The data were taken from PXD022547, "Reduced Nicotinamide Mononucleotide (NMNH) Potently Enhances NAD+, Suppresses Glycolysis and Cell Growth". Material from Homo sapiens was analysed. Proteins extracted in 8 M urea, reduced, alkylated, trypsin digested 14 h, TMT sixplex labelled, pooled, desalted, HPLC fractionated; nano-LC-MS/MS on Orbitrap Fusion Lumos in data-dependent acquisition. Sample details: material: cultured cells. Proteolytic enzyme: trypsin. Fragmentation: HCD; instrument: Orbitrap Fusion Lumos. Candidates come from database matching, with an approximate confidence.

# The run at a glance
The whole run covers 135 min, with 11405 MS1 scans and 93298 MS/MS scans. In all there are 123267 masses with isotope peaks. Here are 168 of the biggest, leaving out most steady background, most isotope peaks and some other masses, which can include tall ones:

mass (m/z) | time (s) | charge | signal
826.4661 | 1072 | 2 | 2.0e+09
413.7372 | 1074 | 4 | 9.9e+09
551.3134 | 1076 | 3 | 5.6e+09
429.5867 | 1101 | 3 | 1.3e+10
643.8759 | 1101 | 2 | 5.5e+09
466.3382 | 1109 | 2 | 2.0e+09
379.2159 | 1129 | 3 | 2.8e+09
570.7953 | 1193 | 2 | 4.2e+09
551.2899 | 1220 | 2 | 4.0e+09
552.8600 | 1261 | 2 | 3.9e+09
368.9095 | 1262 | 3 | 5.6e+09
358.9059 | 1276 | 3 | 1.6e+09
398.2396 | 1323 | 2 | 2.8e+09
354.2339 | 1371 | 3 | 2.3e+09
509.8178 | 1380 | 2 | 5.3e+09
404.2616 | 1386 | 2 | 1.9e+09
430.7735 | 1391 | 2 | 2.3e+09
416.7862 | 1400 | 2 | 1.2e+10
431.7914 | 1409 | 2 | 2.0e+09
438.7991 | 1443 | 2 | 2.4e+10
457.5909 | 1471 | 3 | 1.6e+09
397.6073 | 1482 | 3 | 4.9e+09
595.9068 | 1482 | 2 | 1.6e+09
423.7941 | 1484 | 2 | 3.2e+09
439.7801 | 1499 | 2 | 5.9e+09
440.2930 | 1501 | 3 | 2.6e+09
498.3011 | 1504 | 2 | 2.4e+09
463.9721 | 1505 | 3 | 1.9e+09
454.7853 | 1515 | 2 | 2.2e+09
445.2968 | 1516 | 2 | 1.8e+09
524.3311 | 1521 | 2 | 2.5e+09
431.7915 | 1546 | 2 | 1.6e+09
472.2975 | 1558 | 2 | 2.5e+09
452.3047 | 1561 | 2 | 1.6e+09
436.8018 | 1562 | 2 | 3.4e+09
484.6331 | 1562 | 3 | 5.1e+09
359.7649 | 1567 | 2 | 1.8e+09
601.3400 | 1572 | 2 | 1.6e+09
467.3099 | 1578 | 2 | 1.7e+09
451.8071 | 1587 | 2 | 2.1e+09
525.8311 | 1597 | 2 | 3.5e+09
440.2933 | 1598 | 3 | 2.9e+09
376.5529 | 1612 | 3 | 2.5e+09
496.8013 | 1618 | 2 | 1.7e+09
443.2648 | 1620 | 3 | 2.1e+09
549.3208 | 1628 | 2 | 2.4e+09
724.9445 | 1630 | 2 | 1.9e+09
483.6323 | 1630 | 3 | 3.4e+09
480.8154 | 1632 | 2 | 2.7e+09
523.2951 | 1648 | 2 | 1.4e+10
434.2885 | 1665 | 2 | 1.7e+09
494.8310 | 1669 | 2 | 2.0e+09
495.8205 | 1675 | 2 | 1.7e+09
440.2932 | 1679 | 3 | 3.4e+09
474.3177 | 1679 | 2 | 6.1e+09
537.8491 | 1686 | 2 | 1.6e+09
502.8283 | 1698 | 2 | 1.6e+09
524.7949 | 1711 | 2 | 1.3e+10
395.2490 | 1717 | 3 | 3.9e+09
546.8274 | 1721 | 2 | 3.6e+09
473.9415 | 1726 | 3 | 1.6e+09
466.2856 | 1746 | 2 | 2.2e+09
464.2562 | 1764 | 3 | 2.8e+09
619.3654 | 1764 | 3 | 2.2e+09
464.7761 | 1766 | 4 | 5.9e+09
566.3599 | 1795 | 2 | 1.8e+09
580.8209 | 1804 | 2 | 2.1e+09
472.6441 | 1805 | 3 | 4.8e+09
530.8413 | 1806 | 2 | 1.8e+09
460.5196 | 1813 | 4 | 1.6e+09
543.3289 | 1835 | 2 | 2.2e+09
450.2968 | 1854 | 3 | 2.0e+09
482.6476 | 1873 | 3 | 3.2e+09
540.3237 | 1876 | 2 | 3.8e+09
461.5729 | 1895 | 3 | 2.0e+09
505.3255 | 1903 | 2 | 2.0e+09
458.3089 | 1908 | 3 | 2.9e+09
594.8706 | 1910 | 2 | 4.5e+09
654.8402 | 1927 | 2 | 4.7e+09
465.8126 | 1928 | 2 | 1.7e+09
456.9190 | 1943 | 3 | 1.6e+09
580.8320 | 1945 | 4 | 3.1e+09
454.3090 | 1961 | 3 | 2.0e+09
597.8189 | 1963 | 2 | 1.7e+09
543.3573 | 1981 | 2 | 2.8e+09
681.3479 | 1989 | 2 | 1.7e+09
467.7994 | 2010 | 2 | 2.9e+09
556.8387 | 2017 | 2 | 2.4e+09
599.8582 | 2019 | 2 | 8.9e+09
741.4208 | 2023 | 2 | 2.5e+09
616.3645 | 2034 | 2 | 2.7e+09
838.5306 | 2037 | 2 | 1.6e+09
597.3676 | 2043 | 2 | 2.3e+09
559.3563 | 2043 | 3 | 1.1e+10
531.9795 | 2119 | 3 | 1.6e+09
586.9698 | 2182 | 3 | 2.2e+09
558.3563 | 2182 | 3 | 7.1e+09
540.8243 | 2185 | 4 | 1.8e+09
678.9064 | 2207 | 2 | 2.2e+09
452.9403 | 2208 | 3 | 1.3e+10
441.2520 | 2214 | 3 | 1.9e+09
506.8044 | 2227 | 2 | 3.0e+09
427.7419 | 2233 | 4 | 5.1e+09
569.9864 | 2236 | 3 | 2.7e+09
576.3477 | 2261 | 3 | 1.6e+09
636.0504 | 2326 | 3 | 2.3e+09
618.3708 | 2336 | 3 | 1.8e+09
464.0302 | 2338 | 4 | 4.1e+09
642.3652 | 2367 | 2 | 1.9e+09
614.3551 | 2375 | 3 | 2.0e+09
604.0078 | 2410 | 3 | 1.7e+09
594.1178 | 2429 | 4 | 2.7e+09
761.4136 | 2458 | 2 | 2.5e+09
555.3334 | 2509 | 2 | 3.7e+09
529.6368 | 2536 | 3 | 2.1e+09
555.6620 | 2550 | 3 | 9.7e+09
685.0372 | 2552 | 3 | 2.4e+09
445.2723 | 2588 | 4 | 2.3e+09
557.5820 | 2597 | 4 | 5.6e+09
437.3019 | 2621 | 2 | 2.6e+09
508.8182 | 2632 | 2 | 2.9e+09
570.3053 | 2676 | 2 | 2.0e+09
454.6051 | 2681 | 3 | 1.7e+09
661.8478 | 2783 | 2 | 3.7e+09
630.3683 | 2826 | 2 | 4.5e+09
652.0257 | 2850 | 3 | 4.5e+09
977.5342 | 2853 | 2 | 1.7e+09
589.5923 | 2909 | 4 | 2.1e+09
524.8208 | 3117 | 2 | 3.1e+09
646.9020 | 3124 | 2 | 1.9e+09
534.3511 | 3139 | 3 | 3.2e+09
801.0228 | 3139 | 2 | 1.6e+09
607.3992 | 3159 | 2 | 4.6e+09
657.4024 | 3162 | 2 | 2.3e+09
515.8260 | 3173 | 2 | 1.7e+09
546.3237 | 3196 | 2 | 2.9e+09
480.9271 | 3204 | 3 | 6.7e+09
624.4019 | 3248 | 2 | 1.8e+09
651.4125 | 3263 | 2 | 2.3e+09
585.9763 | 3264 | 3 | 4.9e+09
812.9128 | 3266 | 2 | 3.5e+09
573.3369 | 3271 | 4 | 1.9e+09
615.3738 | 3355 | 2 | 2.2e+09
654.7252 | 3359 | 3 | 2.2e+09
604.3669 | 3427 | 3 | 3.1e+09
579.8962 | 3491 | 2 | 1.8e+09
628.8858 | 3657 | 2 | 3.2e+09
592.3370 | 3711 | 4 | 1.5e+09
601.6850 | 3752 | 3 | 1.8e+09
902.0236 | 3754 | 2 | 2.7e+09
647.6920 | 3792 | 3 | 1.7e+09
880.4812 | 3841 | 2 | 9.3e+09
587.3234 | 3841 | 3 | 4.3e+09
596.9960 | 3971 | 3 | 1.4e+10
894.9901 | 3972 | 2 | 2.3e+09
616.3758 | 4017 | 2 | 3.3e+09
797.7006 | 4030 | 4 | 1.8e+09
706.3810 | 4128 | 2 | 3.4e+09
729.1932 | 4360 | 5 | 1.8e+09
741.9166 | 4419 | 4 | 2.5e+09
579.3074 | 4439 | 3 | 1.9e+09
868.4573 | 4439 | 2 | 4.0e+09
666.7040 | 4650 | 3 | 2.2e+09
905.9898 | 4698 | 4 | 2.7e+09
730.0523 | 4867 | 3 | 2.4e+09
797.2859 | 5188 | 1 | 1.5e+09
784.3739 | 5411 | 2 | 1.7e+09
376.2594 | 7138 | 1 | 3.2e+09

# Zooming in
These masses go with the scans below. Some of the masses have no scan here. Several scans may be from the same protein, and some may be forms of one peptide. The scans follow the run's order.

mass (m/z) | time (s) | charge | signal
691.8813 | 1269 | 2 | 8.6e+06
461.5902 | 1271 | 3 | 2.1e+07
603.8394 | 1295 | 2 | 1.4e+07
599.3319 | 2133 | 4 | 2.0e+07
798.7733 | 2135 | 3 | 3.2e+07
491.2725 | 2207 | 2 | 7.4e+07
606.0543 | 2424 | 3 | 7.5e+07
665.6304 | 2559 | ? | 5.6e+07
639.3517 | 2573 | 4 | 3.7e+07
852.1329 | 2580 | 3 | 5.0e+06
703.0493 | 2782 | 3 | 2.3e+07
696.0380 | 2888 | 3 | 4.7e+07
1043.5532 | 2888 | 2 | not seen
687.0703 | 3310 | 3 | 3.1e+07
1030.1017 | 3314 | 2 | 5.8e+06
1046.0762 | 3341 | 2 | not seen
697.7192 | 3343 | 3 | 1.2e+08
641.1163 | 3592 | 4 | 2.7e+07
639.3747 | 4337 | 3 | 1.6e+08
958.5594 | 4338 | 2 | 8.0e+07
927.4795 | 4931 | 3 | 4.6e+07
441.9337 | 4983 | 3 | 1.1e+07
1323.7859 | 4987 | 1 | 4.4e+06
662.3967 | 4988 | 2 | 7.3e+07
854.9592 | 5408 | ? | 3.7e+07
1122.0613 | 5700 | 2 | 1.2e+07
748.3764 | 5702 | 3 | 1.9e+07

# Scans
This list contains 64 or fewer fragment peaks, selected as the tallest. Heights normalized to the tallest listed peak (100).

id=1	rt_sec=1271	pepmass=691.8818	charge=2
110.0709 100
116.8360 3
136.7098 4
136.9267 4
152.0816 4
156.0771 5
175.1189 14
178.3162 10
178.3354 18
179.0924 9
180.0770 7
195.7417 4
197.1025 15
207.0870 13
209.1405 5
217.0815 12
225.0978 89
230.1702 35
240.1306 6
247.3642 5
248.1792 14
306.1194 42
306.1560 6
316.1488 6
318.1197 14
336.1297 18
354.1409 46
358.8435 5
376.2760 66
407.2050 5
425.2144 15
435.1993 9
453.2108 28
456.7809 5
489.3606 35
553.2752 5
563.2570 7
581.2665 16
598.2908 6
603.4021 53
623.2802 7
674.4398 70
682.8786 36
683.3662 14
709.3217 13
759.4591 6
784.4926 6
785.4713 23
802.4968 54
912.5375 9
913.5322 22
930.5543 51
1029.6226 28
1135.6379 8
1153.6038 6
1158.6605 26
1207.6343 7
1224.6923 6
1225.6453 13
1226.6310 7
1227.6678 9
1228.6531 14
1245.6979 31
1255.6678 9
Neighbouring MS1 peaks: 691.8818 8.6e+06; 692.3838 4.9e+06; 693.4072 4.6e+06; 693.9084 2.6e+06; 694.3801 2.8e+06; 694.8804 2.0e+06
Call: HSEVQQANLK(+229.16) [near certain, 99%]
Ions assigned: 110.0709 -> immonium H; 197.1025 -> a2; 207.0870 -> b2-H2O; 217.0815 -> int SE; 225.0978 -> b2; 230.1702 -> intact tag; 316.1488 -> int SEV; 336.1297 -> b3-H2O; 354.1409 -> b3; 376.2760 -> y1; 425.2144 -> a4; 435.1993 -> b4-H2O; 453.2108 -> b4; 489.3606 -> y2; 553.2752 -> a5; 563.2570 -> b5-H2O; 581.2665 -> b5; 603.4021 -> y3; 674.4398 -> y4; 682.8786 -> precursor-H2O^2+; 683.3662 -> precursor-NH3^2+; 709.3217 -> b6; 785.4713 -> y5-NH3; 802.4968 -> y5; 913.5322 -> y6-NH3; 930.5543 -> y6; 1029.6226 -> y7; 1158.6605 -> y8; 1245.6979 -> y9

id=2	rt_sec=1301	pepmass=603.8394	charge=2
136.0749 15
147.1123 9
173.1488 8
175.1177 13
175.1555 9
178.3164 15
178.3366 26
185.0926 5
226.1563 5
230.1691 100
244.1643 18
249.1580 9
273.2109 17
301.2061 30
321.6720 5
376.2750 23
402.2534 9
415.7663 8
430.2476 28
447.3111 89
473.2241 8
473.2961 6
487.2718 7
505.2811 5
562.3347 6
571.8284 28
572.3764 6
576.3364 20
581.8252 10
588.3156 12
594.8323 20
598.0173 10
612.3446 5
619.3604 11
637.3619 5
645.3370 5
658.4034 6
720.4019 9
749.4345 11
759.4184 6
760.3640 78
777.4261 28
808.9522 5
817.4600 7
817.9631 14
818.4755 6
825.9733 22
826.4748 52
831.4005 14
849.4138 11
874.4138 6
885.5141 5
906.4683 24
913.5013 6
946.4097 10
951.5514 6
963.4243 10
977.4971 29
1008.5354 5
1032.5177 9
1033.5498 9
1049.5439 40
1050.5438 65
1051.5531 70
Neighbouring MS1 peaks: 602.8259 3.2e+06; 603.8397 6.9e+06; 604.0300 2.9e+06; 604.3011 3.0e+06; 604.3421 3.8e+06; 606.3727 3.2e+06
Call: (+229.16)-AEGTGDAK(+229.16) [near certain, 99%]
Ions assigned: 230.1691 -> intact tag; 273.2109 -> a1; 301.2061 -> b1; 376.2750 -> y1; 402.2534 -> a2; 430.2476 -> b2; 447.3111 -> y2; 487.2718 -> b3; 562.3347 -> y3; 588.3156 -> b4; 594.8323 -> precursor-H2O^2+; 619.3604 -> y4; 645.3370 -> b5; 720.4019 -> y5; 759.4184 -> y6-H2O; 760.3640 -> b6; 777.4261 -> y6; 831.4005 -> b7; 906.4683 -> y7

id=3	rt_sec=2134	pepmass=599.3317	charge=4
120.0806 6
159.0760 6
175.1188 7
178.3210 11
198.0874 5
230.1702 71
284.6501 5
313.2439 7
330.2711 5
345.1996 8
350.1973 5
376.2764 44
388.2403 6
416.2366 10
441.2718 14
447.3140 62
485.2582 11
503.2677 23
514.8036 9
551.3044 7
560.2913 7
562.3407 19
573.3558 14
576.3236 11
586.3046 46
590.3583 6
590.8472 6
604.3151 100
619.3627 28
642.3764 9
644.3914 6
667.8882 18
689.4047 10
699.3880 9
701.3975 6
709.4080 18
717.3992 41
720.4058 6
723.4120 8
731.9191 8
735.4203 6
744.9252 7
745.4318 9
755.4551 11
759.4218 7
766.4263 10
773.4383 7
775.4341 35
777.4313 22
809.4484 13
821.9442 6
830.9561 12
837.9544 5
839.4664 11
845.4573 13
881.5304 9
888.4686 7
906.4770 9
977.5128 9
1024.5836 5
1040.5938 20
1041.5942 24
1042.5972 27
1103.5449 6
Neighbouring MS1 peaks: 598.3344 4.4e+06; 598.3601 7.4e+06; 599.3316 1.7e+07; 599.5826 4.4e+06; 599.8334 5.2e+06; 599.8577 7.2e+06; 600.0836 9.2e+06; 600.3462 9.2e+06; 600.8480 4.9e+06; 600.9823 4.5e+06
Relative to scan 2, this peptide measures about 1187.63 Da heavier. Recurring here: that scan's y1, y2, y3, y4, y5, y6 and y7.
Call: (+229.16)-DASTLQSQK(+229.16)AEGTGDAK(+229.16) [near certain, 99%]
Ions assigned: 159.0760 -> int AS; 230.1702 -> intact tag; 345.1996 -> b1; 376.2764 -> y1; 388.2403 -> a2; 416.2366 -> b2; 447.3140 -> y2; 485.2582 -> b3-H2O; 503.2677 -> b3; 562.3407 -> y3; 573.3558 -> int SQK(+229.16); 576.3236 -> a4; 586.3046 -> b4-H2O; 604.3151 -> b4; 619.3627 -> y4; 644.3914 -> int SQK(+229.16)A; 667.8882 -> y9^2+; 689.4047 -> a5; 699.3880 -> b5-H2O; 709.4080 -> b9^2+; 717.3992 -> b5; 720.4058 -> y5; 723.4120 -> y10-NH3^2+; 731.9191 -> y10^2+; 744.9252 -> b10^2+; 745.4318 -> b10^2+ isotope; 759.4218 -> y6-H2O; 766.4263 -> y11-H2O^2+; 775.4341 -> y11^2+; 777.4313 -> y6; 809.4484 -> b11^2+; 830.9561 -> y12-NH3^2+; 837.9544 -> b12^2+; 839.4664 -> y12^2+; 845.4573 -> b6; 906.4770 -> y7; 977.5128 -> y8

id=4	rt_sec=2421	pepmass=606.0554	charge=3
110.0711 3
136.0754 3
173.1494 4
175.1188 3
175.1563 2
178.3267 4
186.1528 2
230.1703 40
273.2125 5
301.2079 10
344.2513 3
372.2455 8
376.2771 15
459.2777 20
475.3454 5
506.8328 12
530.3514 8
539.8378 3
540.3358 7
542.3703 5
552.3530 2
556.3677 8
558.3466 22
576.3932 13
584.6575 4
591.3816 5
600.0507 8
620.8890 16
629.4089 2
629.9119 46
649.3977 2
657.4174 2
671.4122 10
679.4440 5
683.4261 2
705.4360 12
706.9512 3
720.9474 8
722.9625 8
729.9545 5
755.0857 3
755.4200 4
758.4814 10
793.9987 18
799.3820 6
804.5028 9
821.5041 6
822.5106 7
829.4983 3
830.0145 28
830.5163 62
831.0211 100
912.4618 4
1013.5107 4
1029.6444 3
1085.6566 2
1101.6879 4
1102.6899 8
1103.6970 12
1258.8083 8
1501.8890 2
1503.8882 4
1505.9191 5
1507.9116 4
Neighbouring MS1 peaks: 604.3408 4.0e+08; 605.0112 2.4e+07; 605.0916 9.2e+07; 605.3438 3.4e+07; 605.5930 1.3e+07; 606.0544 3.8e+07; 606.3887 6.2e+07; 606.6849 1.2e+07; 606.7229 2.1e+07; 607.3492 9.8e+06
Call: (+229.16)-AASVPK(+229.16)VETVK(+229.16) [near certain, 99%]
Ions assigned: 230.1703 -> intact tag; 273.2125 -> a1; 301.2079 -> b1; 344.2513 -> a2; 372.2455 -> b2; 376.2771 -> y1; 459.2777 -> b3; 475.3454 -> y2; 506.8328 -> b6^2+; 530.3514 -> a4; 540.3358 -> b4-H2O; 556.3677 -> b7^2+; 558.3466 -> b4; 576.3932 -> y3; 600.0507 -> precursor-H2O^3+; 620.8890 -> b8^2+; 629.9119 -> y7^2+; 671.4122 -> b9^2+; 679.4440 -> y8^2+; 683.4261 -> int PK(+229.16)VE; 705.4360 -> y4; 720.9474 -> b10^2+; 722.9625 -> y9^2+; 758.4814 -> y10^2+; 804.5028 -> y5; 1258.8083 -> y7

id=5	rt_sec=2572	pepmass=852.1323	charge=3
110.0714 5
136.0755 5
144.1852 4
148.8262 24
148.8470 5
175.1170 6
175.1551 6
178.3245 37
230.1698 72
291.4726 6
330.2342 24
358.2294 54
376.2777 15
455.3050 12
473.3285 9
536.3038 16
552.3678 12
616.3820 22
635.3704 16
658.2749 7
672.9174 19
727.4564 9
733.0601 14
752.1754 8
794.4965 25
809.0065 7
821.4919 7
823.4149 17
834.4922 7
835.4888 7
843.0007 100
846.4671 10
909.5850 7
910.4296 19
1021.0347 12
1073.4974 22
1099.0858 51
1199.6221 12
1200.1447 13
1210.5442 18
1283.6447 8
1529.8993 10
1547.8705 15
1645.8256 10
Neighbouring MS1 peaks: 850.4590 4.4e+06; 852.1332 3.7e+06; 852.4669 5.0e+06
Call: (+229.16)-QPPK(+229.16)PPQIHYC(+57.02)DVC(+57.02)K(+229.16) [near certain, 99%]
Ions assigned: 110.0714 -> immonium H; 136.0755 -> immonium Y; 230.1698 -> intact tag; 330.2342 -> a1; 358.2294 -> b1; 376.2777 -> y1; 455.3050 -> b4^2+; 536.3038 -> y2; 552.3678 -> int PPK(+229.16); 616.3820 -> b7^2+; 635.3704 -> y3; 672.9174 -> b8^2+; 733.0601 -> y14^3+; 823.4149 -> y11^2+; 846.4671 -> precursor-NH3^3+; 909.5850 -> b4; 910.4296 -> y5; 1073.4974 -> y6; 1099.0858 -> y14^2+; 1210.5442 -> y7; 1645.8256 -> y11

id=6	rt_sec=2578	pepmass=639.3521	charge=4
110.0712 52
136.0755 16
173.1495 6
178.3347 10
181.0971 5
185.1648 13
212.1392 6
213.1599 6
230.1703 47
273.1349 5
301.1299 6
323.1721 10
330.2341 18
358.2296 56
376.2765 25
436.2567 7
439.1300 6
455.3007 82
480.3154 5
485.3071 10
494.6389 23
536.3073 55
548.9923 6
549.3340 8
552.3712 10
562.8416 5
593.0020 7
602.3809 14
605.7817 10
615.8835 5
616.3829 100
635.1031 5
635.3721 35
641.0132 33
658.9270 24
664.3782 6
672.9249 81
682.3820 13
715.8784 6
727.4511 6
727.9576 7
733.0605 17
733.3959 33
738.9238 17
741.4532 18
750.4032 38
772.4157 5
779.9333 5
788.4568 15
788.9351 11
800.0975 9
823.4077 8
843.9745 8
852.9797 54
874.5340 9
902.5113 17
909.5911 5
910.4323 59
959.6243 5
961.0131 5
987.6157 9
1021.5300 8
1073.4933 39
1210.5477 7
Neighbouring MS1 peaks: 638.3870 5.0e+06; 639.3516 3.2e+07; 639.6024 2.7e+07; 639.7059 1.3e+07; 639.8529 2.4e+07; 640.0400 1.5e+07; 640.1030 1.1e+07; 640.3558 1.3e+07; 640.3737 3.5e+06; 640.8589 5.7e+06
Same neutral mass as scan 5, at another charge and at about the same time. Shared peaks include that scan's y1, y2, y3, y5, y6, y7, y11^2+ and y14^3+.
Call: (+229.16)-QPPK(+229.16)PPQIHYC(+57.02)DVC(+57.02)K(+229.16) [near certain, 99%]
Ions assigned: 110.0712 -> immonium H; 136.0755 -> immonium Y; 230.1703 -> intact tag; 273.1349 -> int HY-CO; 301.1299 -> int HY; 323.1721 -> int PPQ; 330.2341 -> a1; 358.2296 -> b1; 376.2765 -> y1; 436.2567 -> int PPQI; 439.1300 -> int YC(+57.02)D; 455.3007 -> b4^2+; 494.6389 -> b9^3+; 536.3073 -> y2; 548.9923 -> b10^3+; 552.3712 -> int PPK(+229.16); 605.7817 -> y7^2+; 616.3829 -> b7^2+; 635.1031 -> precursor-NH3^4+; 635.3721 -> y3; 672.9249 -> b8^2+; 733.0605 -> y14^3+; 733.3959 -> y14^3+ isotope; 741.4532 -> b9^2+; 750.4032 -> y4; 823.4077 -> y11^2+; 874.5340 -> int PPK(+229.16)PPQ; 909.5911 -> b4; 910.4323 -> y5; 1073.4933 -> y6; 1210.5477 -> y7

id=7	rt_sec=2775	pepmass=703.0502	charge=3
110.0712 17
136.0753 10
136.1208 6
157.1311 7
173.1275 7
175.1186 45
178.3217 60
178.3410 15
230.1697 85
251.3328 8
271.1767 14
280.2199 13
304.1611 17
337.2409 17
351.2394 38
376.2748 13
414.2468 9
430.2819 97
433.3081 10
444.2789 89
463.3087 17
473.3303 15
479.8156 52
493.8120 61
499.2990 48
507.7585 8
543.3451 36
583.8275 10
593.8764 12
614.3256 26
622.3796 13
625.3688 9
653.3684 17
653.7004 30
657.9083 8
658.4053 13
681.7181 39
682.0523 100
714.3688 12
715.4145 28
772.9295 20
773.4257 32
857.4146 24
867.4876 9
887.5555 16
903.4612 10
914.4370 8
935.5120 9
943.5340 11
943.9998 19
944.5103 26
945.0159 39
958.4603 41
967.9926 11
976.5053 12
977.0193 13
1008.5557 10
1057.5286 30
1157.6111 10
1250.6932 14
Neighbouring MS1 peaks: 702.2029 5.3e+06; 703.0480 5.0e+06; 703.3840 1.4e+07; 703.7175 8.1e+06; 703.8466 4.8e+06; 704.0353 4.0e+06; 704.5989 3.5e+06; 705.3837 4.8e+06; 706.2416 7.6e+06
Call: (+229.16)-K(+229.16)NWVVTGADDM(+15.99)QIR [near certain, 99%]
Ions assigned: 175.1186 -> y1; 230.1697 -> intact tag; 271.1767 -> y2-NH3; 351.2394 -> b2^2+; 444.2789 -> b3^2+; 493.8120 -> b4^2+; 499.2990 -> y4-CH4SO; 543.3451 -> b5^2+; 593.8764 -> b6^2+; 614.3256 -> y5-CH4SO; 622.3796 -> b7^2+; 657.9083 -> b8^2+; 658.4053 -> b8^2+ isotope; 681.7181 -> precursor-CH4SO^3+; 715.4145 -> b9^2+; 772.9295 -> b10^2+; 773.4257 -> b10^2+ isotope; 857.4146 -> y8-CH4SO; 887.5555 -> b3; 958.4603 -> y9-CH4SO; 1057.5286 -> y10-CH4SO

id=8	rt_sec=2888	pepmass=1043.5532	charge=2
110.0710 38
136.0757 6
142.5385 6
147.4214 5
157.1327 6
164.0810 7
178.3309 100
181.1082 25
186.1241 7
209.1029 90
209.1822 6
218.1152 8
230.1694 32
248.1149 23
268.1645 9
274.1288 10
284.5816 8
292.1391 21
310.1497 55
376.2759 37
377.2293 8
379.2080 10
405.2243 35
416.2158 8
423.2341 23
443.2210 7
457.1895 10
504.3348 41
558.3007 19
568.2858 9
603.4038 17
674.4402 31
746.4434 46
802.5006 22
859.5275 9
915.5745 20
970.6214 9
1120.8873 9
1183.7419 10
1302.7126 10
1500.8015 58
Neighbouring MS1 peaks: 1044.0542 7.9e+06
Call: HATIYPTEEELQAVQK(+229.16) [near certain, 99%]
Ions assigned: 110.0710 -> immonium H; 136.0757 -> immonium Y; 181.1082 -> a2; 209.1029 -> b2; 230.1694 -> intact tag; 292.1391 -> b3-H2O; 310.1497 -> b3; 376.2759 -> y1; 405.2243 -> b4-H2O; 423.2341 -> b4; 457.1895 -> int PTEE; 504.3348 -> y2; 568.2858 -> b5-H2O; 603.4038 -> y3; 674.4402 -> y4; 802.5006 -> y5; 915.5745 -> y6; 1302.7126 -> y9; 1500.8015 -> y11

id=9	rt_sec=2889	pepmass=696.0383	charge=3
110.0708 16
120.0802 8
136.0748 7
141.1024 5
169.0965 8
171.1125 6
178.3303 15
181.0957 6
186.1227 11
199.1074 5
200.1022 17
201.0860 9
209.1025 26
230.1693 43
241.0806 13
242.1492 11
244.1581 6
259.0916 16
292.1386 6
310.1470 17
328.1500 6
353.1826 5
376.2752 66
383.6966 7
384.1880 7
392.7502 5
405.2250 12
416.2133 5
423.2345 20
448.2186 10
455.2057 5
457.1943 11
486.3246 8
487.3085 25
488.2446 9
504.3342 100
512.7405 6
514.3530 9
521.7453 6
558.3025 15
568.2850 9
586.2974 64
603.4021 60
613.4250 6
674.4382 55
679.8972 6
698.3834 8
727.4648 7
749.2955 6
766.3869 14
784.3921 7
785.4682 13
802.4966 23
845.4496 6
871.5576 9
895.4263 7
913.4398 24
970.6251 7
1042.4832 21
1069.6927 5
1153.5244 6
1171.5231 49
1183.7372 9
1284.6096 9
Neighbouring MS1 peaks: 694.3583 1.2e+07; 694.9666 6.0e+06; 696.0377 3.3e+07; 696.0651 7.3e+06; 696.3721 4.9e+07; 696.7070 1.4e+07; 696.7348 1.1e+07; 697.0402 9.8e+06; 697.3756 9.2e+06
Same neutral mass as scan 8, in a different charge state and at about the same time. Shared peaks include that scan's b2, b3, b4, y1, y2, y3, y4 and y5.
Call: HATIYPTEEELQAVQK(+229.16) [near certain, 99%]
Ions assigned: 110.0708 -> immonium H; 136.0748 -> immonium Y; 171.1125 -> int AV; 181.0957 -> int PT-H2O; 199.1074 -> int PT; 200.1022 -> int QA; 209.1025 -> b2; 230.1693 -> intact tag; 241.0806 -> int EE-H2O; 242.1492 -> int LQ; 244.1581 -> y2-NH3^2+; 259.0916 -> int EE; 292.1386 -> b3-H2O; 310.1470 -> b3; 328.1500 -> int PTE; 376.2752 -> y1; 383.6966 -> b7-H2O^2+; 405.2250 -> b4-H2O; 423.2345 -> b4; 448.2186 -> b8-H2O^2+; 457.1943 -> int PTEE; 486.3246 -> y2-H2O; 487.3085 -> y2-NH3; 504.3342 -> y2; 512.7405 -> b9-H2O^2+; 521.7453 -> b9^2+; 558.3025 -> a5; 568.2850 -> b5-H2O; 586.2974 -> b5; 603.4021 -> y3; 674.4382 -> y4; 766.3869 -> b7-H2O; 784.3921 -> b7; 785.4682 -> y5-NH3; 802.4966 -> y5; 895.4263 -> b8-H2O; 913.4398 -> b8; 1042.4832 -> b9; 1153.5244 -> b10-H2O; 1171.5231 -> b10; 1284.6096 -> b11

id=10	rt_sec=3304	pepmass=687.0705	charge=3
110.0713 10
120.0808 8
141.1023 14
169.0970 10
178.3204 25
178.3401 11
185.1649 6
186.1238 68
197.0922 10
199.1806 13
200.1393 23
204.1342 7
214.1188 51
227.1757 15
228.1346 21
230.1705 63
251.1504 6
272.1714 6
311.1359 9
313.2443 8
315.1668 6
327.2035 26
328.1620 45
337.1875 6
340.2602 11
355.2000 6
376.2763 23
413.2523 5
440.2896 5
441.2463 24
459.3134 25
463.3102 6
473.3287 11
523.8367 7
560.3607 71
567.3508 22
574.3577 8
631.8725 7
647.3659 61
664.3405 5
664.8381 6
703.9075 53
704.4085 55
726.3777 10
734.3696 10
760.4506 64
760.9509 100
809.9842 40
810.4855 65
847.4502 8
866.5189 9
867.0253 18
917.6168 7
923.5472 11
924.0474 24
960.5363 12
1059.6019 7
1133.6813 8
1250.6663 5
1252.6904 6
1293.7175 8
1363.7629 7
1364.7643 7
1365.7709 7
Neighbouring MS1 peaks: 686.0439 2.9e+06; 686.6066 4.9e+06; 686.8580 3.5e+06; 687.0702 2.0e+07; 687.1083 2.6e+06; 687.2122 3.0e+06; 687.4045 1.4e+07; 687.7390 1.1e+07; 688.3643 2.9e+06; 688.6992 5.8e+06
Call: NVNLVLLC(+57.02)SEK(+229.16)PSK(+229.16) [near certain, 99%]
Ions assigned: 186.1238 -> a2; 197.0922 -> b2-NH3; 199.1806 -> int LL-CO; 200.1393 -> int NL-CO; 214.1188 -> b2; 227.1757 -> int LL; 228.1346 -> int NL; 230.1705 -> intact tag; 272.1714 -> y3-NH3^2+; 311.1359 -> b3-NH3; 327.2035 -> int VNL; 328.1620 -> b3; 376.2763 -> y1; 413.2523 -> a4; 440.2896 -> int NLVL; 441.2463 -> b4; 459.3134 -> y4^2+; 463.3102 -> y2; 523.8367 -> y5^2+; 560.3607 -> y3; 567.3508 -> y6^2+; 647.3659 -> y7^2+; 703.9075 -> y8^2+; 704.4085 -> y8^2+ isotope; 734.3696 -> int C(+57.02)SEK(+229.16); 760.4506 -> y9^2+; 760.9509 -> y9^2+ isotope; 809.9842 -> y10^2+; 810.4855 -> y10^2+ isotope; 866.5189 -> y11^2+; 917.6168 -> y4; 923.5472 -> y12^2+; 924.0474 -> y12^2+ isotope; 1293.7175 -> y7

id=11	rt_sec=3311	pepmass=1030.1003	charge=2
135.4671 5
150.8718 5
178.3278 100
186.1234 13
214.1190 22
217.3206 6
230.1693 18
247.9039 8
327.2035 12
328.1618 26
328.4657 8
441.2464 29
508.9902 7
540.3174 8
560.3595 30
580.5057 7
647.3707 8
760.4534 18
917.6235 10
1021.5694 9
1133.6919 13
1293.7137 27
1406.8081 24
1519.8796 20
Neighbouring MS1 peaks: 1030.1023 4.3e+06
Same neutral mass as scan 10, in a different charge state and at about the same time. Recurring here: that scan's b2, b3, b4, y3, y4, y7, y7^2+ and y9^2+.
Call: NVNLVLLC(+57.02)SEK(+229.16)PSK(+229.16) [near certain, 99%]
Ions assigned: 186.1234 -> a2; 214.1190 -> b2; 230.1693 -> intact tag; 327.2035 -> int VNL; 328.1618 -> b3; 441.2464 -> b4; 540.3174 -> b5; 560.3595 -> y3; 647.3707 -> y7^2+; 760.4534 -> y9^2+; 917.6235 -> y4; 1021.5694 -> precursor-NH3^2+; 1133.6919 -> y6; 1293.7137 -> y7; 1406.8081 -> y8; 1519.8796 -> y9

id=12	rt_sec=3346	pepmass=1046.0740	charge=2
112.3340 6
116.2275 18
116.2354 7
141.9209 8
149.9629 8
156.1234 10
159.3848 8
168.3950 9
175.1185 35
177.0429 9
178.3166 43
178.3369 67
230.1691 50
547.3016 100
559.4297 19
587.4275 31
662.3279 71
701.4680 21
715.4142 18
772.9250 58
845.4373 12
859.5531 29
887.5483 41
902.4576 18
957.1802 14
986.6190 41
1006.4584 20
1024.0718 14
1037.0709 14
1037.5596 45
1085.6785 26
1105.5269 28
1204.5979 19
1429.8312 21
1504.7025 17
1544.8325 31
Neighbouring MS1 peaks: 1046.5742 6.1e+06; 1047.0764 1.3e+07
Relative to scan 7, this peptide measures about 16.00 Da lighter. The peaks in common include that scan's b3, b9^2+, b10^2+ and y1.
Call: (+229.16)-K(+229.16)NWVVTGADDMQIR [near certain, 99%]
Ions assigned: 175.1185 -> y1; 230.1691 -> intact tag; 547.3016 -> y4; 559.4297 -> a1; 587.4275 -> b1; 662.3279 -> y5; 701.4680 -> b2; 715.4142 -> b9^2+; 772.9250 -> b10^2+; 859.5531 -> a3; 887.5483 -> b3; 986.6190 -> b4; 1006.4584 -> y9; 1037.0709 -> precursor-H2O^2+; 1037.5596 -> precursor-NH3^2+; 1085.6785 -> b5; 1105.5269 -> y10; 1204.5979 -> y11; 1429.8312 -> b9; 1504.7025 -> y13; 1544.8325 -> b10

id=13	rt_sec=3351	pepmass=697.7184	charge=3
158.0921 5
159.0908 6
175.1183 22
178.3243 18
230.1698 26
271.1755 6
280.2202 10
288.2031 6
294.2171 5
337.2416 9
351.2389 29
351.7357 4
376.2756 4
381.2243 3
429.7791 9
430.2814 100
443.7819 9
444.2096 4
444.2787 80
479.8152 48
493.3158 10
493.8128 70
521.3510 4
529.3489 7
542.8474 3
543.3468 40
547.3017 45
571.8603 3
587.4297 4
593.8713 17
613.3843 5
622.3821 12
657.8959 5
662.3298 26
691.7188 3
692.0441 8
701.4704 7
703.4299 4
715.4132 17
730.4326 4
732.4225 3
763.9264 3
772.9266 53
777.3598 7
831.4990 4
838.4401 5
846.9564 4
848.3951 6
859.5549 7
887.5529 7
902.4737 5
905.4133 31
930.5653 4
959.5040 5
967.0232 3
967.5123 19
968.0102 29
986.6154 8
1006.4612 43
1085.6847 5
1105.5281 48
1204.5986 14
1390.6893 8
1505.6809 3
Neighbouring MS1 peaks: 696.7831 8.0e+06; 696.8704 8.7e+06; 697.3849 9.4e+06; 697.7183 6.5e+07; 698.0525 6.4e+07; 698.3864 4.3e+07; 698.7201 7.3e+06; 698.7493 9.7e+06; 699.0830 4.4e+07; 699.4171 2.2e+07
The same neutral mass as scan 12, in a different charge state and at about the same time. The peaks in common include that scan's b9^2+, b10^2+, y1, y4, y5, y9, y10 and y11.
Call: (+229.16)-K(+229.16)NWVVTGADDMQIR [near certain, 99%]
Ions assigned: 158.0921 -> y1-NH3; 159.0908 -> immonium W; 175.1183 -> y1; 230.1698 -> intact tag; 271.1755 -> y2-NH3; 288.2031 -> y2; 294.2171 -> b1^2+; 351.2389 -> b2^2+; 444.2096 -> y8-H2O^2+; 444.2787 -> b3^2+; 493.8128 -> b4^2+; 543.3468 -> b5^2+; 547.3017 -> y4; 587.4297 -> b1; 593.8713 -> b6^2+; 622.3821 -> b7^2+; 657.8959 -> b8^2+; 662.3298 -> y5; 691.7188 -> precursor-H2O^3+; 692.0441 -> precursor-NH3^3+; 701.4704 -> b2; 715.4132 -> b9^2+; 763.9264 -> b10-H2O^2+; 772.9266 -> b10^2+; 777.3598 -> y6; 838.4401 -> b11^2+; 848.3951 -> y7; 859.5549 -> a3; 887.5529 -> b3; 902.4737 -> b12^2+; 905.4133 -> y8; 986.6154 -> b4; 1006.4612 -> y9; 1085.6847 -> b5; 1105.5281 -> y10; 1204.5986 -> y11; 1390.6893 -> y12

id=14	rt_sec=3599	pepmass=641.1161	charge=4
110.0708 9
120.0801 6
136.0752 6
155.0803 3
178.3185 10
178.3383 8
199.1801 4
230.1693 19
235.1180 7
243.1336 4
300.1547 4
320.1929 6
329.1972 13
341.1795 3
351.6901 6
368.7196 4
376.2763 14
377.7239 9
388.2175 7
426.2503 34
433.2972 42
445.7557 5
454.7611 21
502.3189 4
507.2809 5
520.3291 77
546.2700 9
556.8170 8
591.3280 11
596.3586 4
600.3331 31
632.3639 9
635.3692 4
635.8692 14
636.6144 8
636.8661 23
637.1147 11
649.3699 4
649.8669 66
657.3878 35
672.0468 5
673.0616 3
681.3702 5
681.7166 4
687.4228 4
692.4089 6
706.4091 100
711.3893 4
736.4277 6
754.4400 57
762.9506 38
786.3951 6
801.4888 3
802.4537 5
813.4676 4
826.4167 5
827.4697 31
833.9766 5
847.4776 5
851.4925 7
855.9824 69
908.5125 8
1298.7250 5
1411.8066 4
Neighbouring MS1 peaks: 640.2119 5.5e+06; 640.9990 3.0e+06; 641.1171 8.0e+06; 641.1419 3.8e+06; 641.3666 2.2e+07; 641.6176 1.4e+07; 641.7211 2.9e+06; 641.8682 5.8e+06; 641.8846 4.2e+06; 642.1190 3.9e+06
Call: (+229.16)-NSDRTPLVSVLLEGPPHSGK(+229.16) [near certain, 99%]
Ions assigned: 110.0708 -> immonium H; 155.0803 -> int GP; 230.1693 -> intact tag; 235.1180 -> int PH; 243.1336 -> int LE; 300.1547 -> int LEG; 320.1929 -> y4-H2O^2+; 329.1972 -> y4^2+; 351.6901 -> b4^2+; 368.7196 -> y5-H2O^2+; 376.2763 -> y1; 377.7239 -> y5^2+; 426.2503 -> y6^2+; 433.2972 -> y2; 445.7557 -> y7-H2O^2+; 454.7611 -> y7^2+; 502.3189 -> y3-H2O; 507.2809 -> b7^2+; 520.3291 -> y3; 546.2700 -> b3; 556.8170 -> b8^2+; 591.3280 -> b9-H2O^2+; 600.3331 -> b9^2+; 632.3639 -> y10^2+; 636.6144 -> precursor-H2O^4+; 636.8661 -> precursor-NH3^4+; 637.1147 -> precursor-NH3^4+ isotope; 649.8669 -> b10^2+; 657.3878 -> y4; 706.4091 -> b11^2+; 736.4277 -> y5-H2O; 754.4400 -> y5; 762.9506 -> b12^2+; 786.3951 -> b5-NH3; 827.4697 -> b13^2+; 851.4925 -> y6; 855.9824 -> b14^2+; 908.5125 -> y7; 1298.7250 -> b10; 1411.8066 -> b11

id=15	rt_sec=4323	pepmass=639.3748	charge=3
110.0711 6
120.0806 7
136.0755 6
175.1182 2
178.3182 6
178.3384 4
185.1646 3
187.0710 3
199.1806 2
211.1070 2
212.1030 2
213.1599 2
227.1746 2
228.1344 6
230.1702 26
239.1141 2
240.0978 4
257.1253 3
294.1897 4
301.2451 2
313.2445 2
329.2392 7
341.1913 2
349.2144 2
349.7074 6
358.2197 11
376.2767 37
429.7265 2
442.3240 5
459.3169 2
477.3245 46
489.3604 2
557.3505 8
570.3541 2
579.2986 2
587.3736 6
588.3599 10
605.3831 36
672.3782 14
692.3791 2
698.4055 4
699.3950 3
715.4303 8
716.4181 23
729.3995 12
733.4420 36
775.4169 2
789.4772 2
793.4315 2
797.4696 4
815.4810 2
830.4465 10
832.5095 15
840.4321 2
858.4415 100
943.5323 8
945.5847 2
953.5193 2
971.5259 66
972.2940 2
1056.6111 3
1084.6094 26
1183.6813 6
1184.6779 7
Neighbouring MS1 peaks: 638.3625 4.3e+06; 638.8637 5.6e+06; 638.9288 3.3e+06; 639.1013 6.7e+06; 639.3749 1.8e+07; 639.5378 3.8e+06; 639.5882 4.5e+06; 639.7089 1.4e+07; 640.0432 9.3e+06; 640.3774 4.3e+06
Call: (+229.16)-VLDDGELLVQQTK(+229.16) [near certain, 99%]
Ions assigned: 185.1646 -> int LV-CO; 187.0710 -> int GE; 199.1806 -> int LL-CO; 213.1599 -> int LV; 227.1746 -> int LL; 228.1344 -> int VQ; 230.1702 -> intact tag; 257.1253 -> int QQ; 294.1897 -> y3-H2O^2+; 301.2451 -> a1; 329.2392 -> b1; 358.2197 -> y4-H2O^2+; 376.2767 -> y1; 442.3240 -> b2; 459.3169 -> y2-H2O; 477.3245 -> y2; 557.3505 -> b3; 587.3736 -> y3-H2O; 588.3599 -> y3-NH3; 605.3831 -> y3; 672.3782 -> b4; 715.4303 -> y4-H2O; 716.4181 -> y4-NH3; 729.3995 -> b5; 733.4420 -> y4; 815.4810 -> y5-NH3; 830.4465 -> a6; 832.5095 -> y5; 840.4321 -> b6-H2O; 858.4415 -> b6; 943.5323 -> a7; 953.5193 -> b7-H2O; 971.5259 -> b7; 1056.6111 -> a8; 1084.6094 -> b8; 1183.6813 -> b9; 1184.6779 -> b9 isotope

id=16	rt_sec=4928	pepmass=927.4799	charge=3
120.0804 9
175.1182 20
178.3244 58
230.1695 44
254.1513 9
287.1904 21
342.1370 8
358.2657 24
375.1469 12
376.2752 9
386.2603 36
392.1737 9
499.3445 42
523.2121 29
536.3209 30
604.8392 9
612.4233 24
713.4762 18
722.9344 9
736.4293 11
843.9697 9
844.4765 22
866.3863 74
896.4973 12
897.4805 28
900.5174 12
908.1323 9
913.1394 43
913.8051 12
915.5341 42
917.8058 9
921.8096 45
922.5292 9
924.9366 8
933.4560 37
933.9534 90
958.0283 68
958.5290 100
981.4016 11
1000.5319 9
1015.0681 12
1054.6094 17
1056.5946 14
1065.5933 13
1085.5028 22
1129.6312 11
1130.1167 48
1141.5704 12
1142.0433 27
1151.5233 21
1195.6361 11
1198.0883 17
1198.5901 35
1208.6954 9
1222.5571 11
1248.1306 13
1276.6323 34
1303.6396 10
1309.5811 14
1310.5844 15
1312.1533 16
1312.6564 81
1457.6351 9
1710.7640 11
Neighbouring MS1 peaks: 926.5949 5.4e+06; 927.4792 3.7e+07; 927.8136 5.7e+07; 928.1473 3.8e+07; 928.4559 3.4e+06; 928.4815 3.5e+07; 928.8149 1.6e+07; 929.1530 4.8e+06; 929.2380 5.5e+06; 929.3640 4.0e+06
Call: (+229.16)-GVILTSDRPGVFSAGLDLTEMC(+57.02)GR [near certain, 99%]
Ions assigned: 120.0804 -> immonium F; 175.1182 -> y1; 230.1695 -> intact tag; 254.1513 -> int PGV; 287.1904 -> b1; 358.2657 -> a2; 375.1469 -> y3-NH3; 386.2603 -> b2; 392.1737 -> y3; 499.3445 -> b3; 523.2121 -> y4; 536.3209 -> b8^2+; 604.8392 -> b10-NH3^2+; 612.4233 -> b4; 713.4762 -> b5; 736.4293 -> b12^2+; 843.9697 -> b15^2+; 866.3863 -> y7; 900.5174 -> b16^2+; 915.5341 -> b7; 921.8096 -> precursor-NH3^3+; 924.9366 -> y17-NH3^2+; 933.4560 -> y17^2+; 958.0283 -> b17^2+; 958.5290 -> b17^2+ isotope; 981.4016 -> y8; 1054.6094 -> b8-NH3; 1056.5946 -> b19-NH3^2+; 1129.6312 -> b20^2+; 1151.5233 -> y10; 1198.0883 -> y22^2+; 1198.5901 -> y22^2+ isotope; 1208.6954 -> b10-NH3; 1222.5571 -> y11; 1303.6396 -> b23^2+; 1309.5811 -> y12; 1310.5844 -> y12 isotope

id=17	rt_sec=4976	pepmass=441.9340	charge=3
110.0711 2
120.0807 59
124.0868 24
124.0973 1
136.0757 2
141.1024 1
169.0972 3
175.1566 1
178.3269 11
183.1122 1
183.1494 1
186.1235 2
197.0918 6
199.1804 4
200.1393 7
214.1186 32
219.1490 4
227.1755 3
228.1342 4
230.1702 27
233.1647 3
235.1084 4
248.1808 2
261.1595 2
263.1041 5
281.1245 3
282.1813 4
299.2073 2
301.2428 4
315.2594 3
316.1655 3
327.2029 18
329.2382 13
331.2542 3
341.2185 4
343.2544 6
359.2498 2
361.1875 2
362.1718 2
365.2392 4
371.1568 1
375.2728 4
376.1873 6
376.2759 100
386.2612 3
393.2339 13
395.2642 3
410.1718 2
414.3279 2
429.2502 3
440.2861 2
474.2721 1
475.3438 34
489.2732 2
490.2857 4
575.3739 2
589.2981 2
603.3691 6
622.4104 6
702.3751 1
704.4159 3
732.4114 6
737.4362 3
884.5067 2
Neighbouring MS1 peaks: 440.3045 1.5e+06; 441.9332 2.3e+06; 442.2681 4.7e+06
Call: VNILFDFVK(+229.16) [near certain, 99%]
Ions assigned: 120.0807 -> immonium F; 186.1235 -> a2; 197.0918 -> b2-NH3; 199.1804 -> int IL-CO; 200.1393 -> int NI-CO; 214.1186 -> b2; 227.1755 -> int IL; 228.1342 -> int NI; 230.1702 -> intact tag; 233.1647 -> int LF-CO; 235.1084 -> int FD-CO; 261.1595 -> int LF; 263.1041 -> int FD; 299.2073 -> a3; 327.2029 -> b3; 341.2185 -> int NIL; 359.2498 -> y1-NH3; 362.1718 -> int DFV; 376.1873 -> int LFD; 376.2759 -> y1; 410.1718 -> int FDF; 440.2861 -> b4; 475.3438 -> y2; 489.2732 -> int ILFD; 622.4104 -> y3; 702.3751 -> b6; 737.4362 -> y4; 884.5067 -> y5

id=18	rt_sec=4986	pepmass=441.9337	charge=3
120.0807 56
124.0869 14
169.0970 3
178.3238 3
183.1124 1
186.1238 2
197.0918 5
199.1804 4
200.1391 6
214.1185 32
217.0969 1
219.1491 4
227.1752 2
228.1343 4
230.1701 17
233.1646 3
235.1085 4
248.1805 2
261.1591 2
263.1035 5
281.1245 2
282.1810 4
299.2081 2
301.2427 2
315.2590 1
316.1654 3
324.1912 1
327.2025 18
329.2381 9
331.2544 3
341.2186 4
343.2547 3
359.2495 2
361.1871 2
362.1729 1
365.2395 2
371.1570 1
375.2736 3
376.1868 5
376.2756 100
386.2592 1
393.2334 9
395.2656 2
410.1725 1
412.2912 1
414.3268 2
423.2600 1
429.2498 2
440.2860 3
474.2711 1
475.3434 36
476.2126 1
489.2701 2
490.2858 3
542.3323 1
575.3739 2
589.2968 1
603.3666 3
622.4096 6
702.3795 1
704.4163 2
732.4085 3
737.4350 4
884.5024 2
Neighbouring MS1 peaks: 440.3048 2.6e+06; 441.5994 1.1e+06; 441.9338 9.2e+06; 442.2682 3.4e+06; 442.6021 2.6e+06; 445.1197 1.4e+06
Same precursor as scan 17 and at about the same time. Recurring here: that scan's b3, b4, b6, y1, y2, y3, y4 and y5.
Call: VNILFDFVK(+229.16) [near certain, 99%]
Ions assigned: 120.0807 -> immonium F; 186.1238 -> a2; 197.0918 -> b2-NH3; 199.1804 -> int IL-CO; 200.1391 -> int NI-CO; 214.1185 -> b2; 227.1752 -> int IL; 228.1343 -> int NI; 230.1701 -> intact tag; 233.1646 -> int LF-CO; 235.1085 -> int FD-CO; 261.1591 -> int LF; 263.1035 -> int FD; 299.2081 -> a3; 327.2025 -> b3; 341.2186 -> int NIL; 359.2495 -> y1-NH3; 362.1729 -> int DFV; 376.1868 -> int LFD; 376.2756 -> y1; 410.1725 -> int FDF; 412.2912 -> a4; 423.2600 -> b4-NH3; 440.2860 -> b4; 475.3434 -> y2; 489.2701 -> int ILFD; 622.4096 -> y3; 702.3795 -> b6; 737.4350 -> y4; 884.5024 -> y5

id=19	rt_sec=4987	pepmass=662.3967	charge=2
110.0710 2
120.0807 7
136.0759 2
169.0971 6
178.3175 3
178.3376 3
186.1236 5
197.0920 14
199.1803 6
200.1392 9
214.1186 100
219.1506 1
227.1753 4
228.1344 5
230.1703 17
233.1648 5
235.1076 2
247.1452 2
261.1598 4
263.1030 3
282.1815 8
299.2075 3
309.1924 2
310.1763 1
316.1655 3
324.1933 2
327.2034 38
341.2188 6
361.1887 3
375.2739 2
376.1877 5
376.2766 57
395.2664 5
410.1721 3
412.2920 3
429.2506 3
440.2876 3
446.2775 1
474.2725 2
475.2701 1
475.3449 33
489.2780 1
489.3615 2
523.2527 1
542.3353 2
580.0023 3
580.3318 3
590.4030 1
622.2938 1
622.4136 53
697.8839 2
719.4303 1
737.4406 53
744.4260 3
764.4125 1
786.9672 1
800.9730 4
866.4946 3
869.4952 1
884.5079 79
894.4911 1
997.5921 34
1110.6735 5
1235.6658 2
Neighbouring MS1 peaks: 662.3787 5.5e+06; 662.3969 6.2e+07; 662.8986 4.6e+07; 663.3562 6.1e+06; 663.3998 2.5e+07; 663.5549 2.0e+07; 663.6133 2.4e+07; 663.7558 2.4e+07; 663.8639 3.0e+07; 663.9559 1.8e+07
Same neutral mass as scan 18, at another charge and at about the same time. Shared peaks include scan 18's b2, b3, b4, y1, y2, y3, y4 and y5.
Call: VNILFDFVK(+229.16) [near certain, 99%]
Ions assigned: 120.0807 -> immonium F; 186.1236 -> a2; 197.0920 -> b2-NH3; 199.1803 -> int IL-CO; 200.1392 -> int NI-CO; 214.1186 -> b2; 219.1506 -> int FV-CO; 227.1753 -> int IL; 228.1344 -> int NI; 230.1703 -> intact tag; 233.1648 -> int LF-CO; 235.1076 -> int FD-CO; 247.1452 -> int FV; 261.1598 -> int LF; 263.1030 -> int FD; 299.2075 -> a3; 309.1924 -> b3-H2O; 310.1763 -> b3-NH3; 327.2034 -> b3; 341.2188 -> int NIL; 376.1877 -> int LFD; 376.2766 -> y1; 410.1721 -> int FDF; 412.2920 -> a4; 440.2876 -> b4; 475.3449 -> y2; 523.2527 -> int LFDF; 622.4136 -> y3; 719.4303 -> y4-H2O; 737.4406 -> y4; 866.4946 -> y5-H2O; 884.5079 -> y5; 997.5921 -> y6; 1110.6735 -> y7

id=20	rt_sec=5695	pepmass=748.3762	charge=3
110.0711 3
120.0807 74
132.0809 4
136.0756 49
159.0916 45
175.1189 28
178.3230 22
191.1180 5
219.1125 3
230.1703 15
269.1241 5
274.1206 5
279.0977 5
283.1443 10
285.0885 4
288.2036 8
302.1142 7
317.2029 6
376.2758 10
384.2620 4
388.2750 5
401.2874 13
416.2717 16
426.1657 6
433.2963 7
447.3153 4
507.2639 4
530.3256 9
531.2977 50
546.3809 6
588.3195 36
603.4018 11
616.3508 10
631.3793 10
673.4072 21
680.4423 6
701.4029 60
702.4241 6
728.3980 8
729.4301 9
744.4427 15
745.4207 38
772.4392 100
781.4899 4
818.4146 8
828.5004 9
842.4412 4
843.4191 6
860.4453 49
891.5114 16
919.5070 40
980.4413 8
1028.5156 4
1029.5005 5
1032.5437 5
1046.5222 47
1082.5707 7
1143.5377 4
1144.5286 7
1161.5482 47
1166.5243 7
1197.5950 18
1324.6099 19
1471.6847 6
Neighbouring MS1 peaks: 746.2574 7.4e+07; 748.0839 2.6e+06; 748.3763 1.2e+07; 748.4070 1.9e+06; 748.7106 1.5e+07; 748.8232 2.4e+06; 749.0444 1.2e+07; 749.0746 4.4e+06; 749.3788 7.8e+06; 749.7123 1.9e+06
Call: (+229.16)-SVN(+0.98)GLAFYDWDNTELIR [near certain, 99%]
Ions assigned: 120.0807 -> immonium F; 136.0756 -> immonium Y; 159.0916 -> immonium W; 175.1189 -> y1; 191.1180 -> int AF-CO; 219.1125 -> int AF; 230.1703 -> intact tag; 274.1206 -> int DW-CO; 279.0977 -> int YD; 288.2036 -> y2; 302.1142 -> int DW; 317.2029 -> b1; 384.2620 -> y3-NH3; 388.2750 -> a2; 401.2874 -> y3; 416.2717 -> b2; 426.1657 -> int FYD; 530.3256 -> y4; 531.2977 -> b3; 588.3195 -> b4; 631.3793 -> y5; 673.4072 -> a5; 701.4029 -> b5; 728.3980 -> y6-NH3; 744.4427 -> a6; 745.4207 -> y6; 772.4392 -> b6; 842.4412 -> y7-H2O; 843.4191 -> y7-NH3; 860.4453 -> y7; 891.5114 -> a7; 919.5070 -> b7; 1028.5156 -> y8-H2O; 1029.5005 -> y8-NH3; 1046.5222 -> y8; 1082.5707 -> b8; 1143.5377 -> y9-H2O; 1144.5286 -> y9-NH3; 1161.5482 -> y9; 1197.5950 -> b9; 1324.6099 -> y10; 1471.6847 -> y11

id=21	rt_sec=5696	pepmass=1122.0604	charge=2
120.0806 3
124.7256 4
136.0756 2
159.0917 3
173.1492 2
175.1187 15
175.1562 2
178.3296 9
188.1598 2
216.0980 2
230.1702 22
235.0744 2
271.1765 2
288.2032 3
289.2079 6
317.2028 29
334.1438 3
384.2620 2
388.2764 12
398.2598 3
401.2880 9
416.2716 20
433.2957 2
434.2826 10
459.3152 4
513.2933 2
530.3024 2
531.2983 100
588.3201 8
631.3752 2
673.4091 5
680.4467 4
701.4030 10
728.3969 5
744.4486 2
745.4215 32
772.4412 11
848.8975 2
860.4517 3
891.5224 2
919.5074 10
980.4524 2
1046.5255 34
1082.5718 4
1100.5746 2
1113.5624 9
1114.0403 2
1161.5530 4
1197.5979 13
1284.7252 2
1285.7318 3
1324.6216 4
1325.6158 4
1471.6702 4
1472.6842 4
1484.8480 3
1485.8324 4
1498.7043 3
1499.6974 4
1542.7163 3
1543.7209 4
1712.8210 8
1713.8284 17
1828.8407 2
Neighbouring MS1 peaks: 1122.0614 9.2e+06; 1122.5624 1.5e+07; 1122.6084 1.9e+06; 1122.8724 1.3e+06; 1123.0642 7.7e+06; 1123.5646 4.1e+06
Same neutral mass as scan 20, at another charge and at about the same time. The peaks in common include that scan's y3, y5, y6, y7, y8, y9, y10 and y11.
Call: (+229.16)-SVN(+0.98)GLAFYDWDNTELIR [near certain, 99%]
Ions assigned: 120.0806 -> immonium F; 136.0756 -> immonium Y; 159.0917 -> immonium W; 175.1187 -> y1; 216.0980 -> int NT; 230.1702 -> intact tag; 271.1765 -> y2-NH3; 288.2032 -> y2; 289.2079 -> a1; 317.2028 -> b1; 384.2620 -> y3-NH3; 388.2764 -> a2; 398.2598 -> b2-H2O; 401.2880 -> y3; 416.2716 -> b2; 513.2933 -> b3-H2O; 531.2983 -> b3; 588.3201 -> b4; 631.3752 -> y5; 673.4091 -> a5; 701.4030 -> b5; 728.3969 -> y6-NH3; 744.4486 -> a6; 745.4215 -> y6; 772.4412 -> b6; 860.4517 -> y7; 919.5074 -> b7; 1046.5255 -> y8; 1082.5718 -> b8; 1113.5624 -> precursor-NH3^2+; 1161.5530 -> y9; 1197.5979 -> b9; 1324.6216 -> y10; 1325.6158 -> y10 isotope; 1471.6702 -> y11; 1472.6842 -> y11 isotope; 1498.7043 -> b11; 1499.6974 -> b11 isotope; 1542.7163 -> y12; 1543.7209 -> y12 isotope; 1712.8210 -> y14

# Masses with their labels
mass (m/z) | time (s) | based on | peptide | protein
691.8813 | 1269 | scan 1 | HSEVQQANLK(+229.16) | COPB2
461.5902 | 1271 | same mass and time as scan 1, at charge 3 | HSEVQQANLK(+229.16) | COPB2
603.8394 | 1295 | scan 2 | (+229.16)-AEGTGDAK(+229.16) | HMGN4
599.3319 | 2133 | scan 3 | (+229.16)-DASTLQSQK(+229.16)AEGTGDAK(+229.16) | HMGN4
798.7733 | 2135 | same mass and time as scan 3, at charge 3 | (+229.16)-DASTLQSQK(+229.16)AEGTGDAK(+229.16) | HMGN4
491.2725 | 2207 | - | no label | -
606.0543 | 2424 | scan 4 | (+229.16)-AASVPK(+229.16)VETVK(+229.16) | EIF5
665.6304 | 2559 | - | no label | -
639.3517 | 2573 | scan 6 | (+229.16)-QPPK(+229.16)PPQIHYC(+57.02)DVC(+57.02)K(+229.16) | ZFR
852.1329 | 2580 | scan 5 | (+229.16)-QPPK(+229.16)PPQIHYC(+57.02)DVC(+57.02)K(+229.16) | ZFR
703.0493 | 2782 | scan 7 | (+229.16)-K(+229.16)NWVVTGADDM(+15.99)QIR | COPB2
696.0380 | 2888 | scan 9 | HATIYPTEEELQAVQK(+229.16) | ZFR
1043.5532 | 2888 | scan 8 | HATIYPTEEELQAVQK(+229.16) | ZFR
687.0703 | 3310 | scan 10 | NVNLVLLC(+57.02)SEK(+229.16)PSK(+229.16) | ZFR
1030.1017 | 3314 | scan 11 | NVNLVLLC(+57.02)SEK(+229.16)PSK(+229.16) | ZFR
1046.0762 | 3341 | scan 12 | (+229.16)-K(+229.16)NWVVTGADDMQIR | COPB2
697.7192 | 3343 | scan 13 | (+229.16)-K(+229.16)NWVVTGADDMQIR | COPB2
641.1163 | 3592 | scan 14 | (+229.16)-NSDRTPLVSVLLEGPPHSGK(+229.16) | NSF
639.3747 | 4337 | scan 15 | (+229.16)-VLDDGELLVQQTK(+229.16) | NSF
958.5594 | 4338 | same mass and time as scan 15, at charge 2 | (+229.16)-VLDDGELLVQQTK(+229.16) | NSF
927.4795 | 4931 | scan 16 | (+229.16)-GVILTSDRPGVFSAGLDLTEMC(+57.02)GR | ECI1
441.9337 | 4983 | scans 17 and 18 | VNILFDFVK(+229.16) | EIF5
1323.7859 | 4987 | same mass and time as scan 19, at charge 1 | VNILFDFVK(+229.16) | EIF5
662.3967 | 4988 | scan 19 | VNILFDFVK(+229.16) | EIF5
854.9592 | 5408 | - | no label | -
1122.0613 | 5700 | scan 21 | (+229.16)-SVN(+0.98)GLAFYDWDNTELIR | COPB2
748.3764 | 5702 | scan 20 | (+229.16)-SVN(+0.98)GLAFYDWDNTELIR | COPB2

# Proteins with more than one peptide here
- Scans 1, 7, 12, 13, 20 and 21: 3 peptides of Coatomer subunit beta' (COPB2, P35606). These scans cover residues 69-82, 319-328 and 443-459 of its 906 residues.
- Scans 2 and 3: 2 peptides of High mobility group nucleosome-binding domain-containing protein 4 (HMGN4, O00479). These scans cover residues 74-90 of its 90 residues.
- Scans 4, 17, 18 and 19: 2 peptides of Eukaryotic translation initiation factor 5 (EIF5, P55010). These scans cover residues 240-248 and 408-418 of its 431 residues.
- Scans 5, 6, 8, 9, 10 and 11: 3 peptides of Zinc finger RNA-binding protein (ZFR, Q96KR1). These scans cover residues 323-337, 731-746 and 805-818 of its 1074 residues.
- Scans 14 and 15: 2 peptides of Vesicle-fusing ATPase (NSF, P46459). These scans cover residues 517-549 of its 744 residues.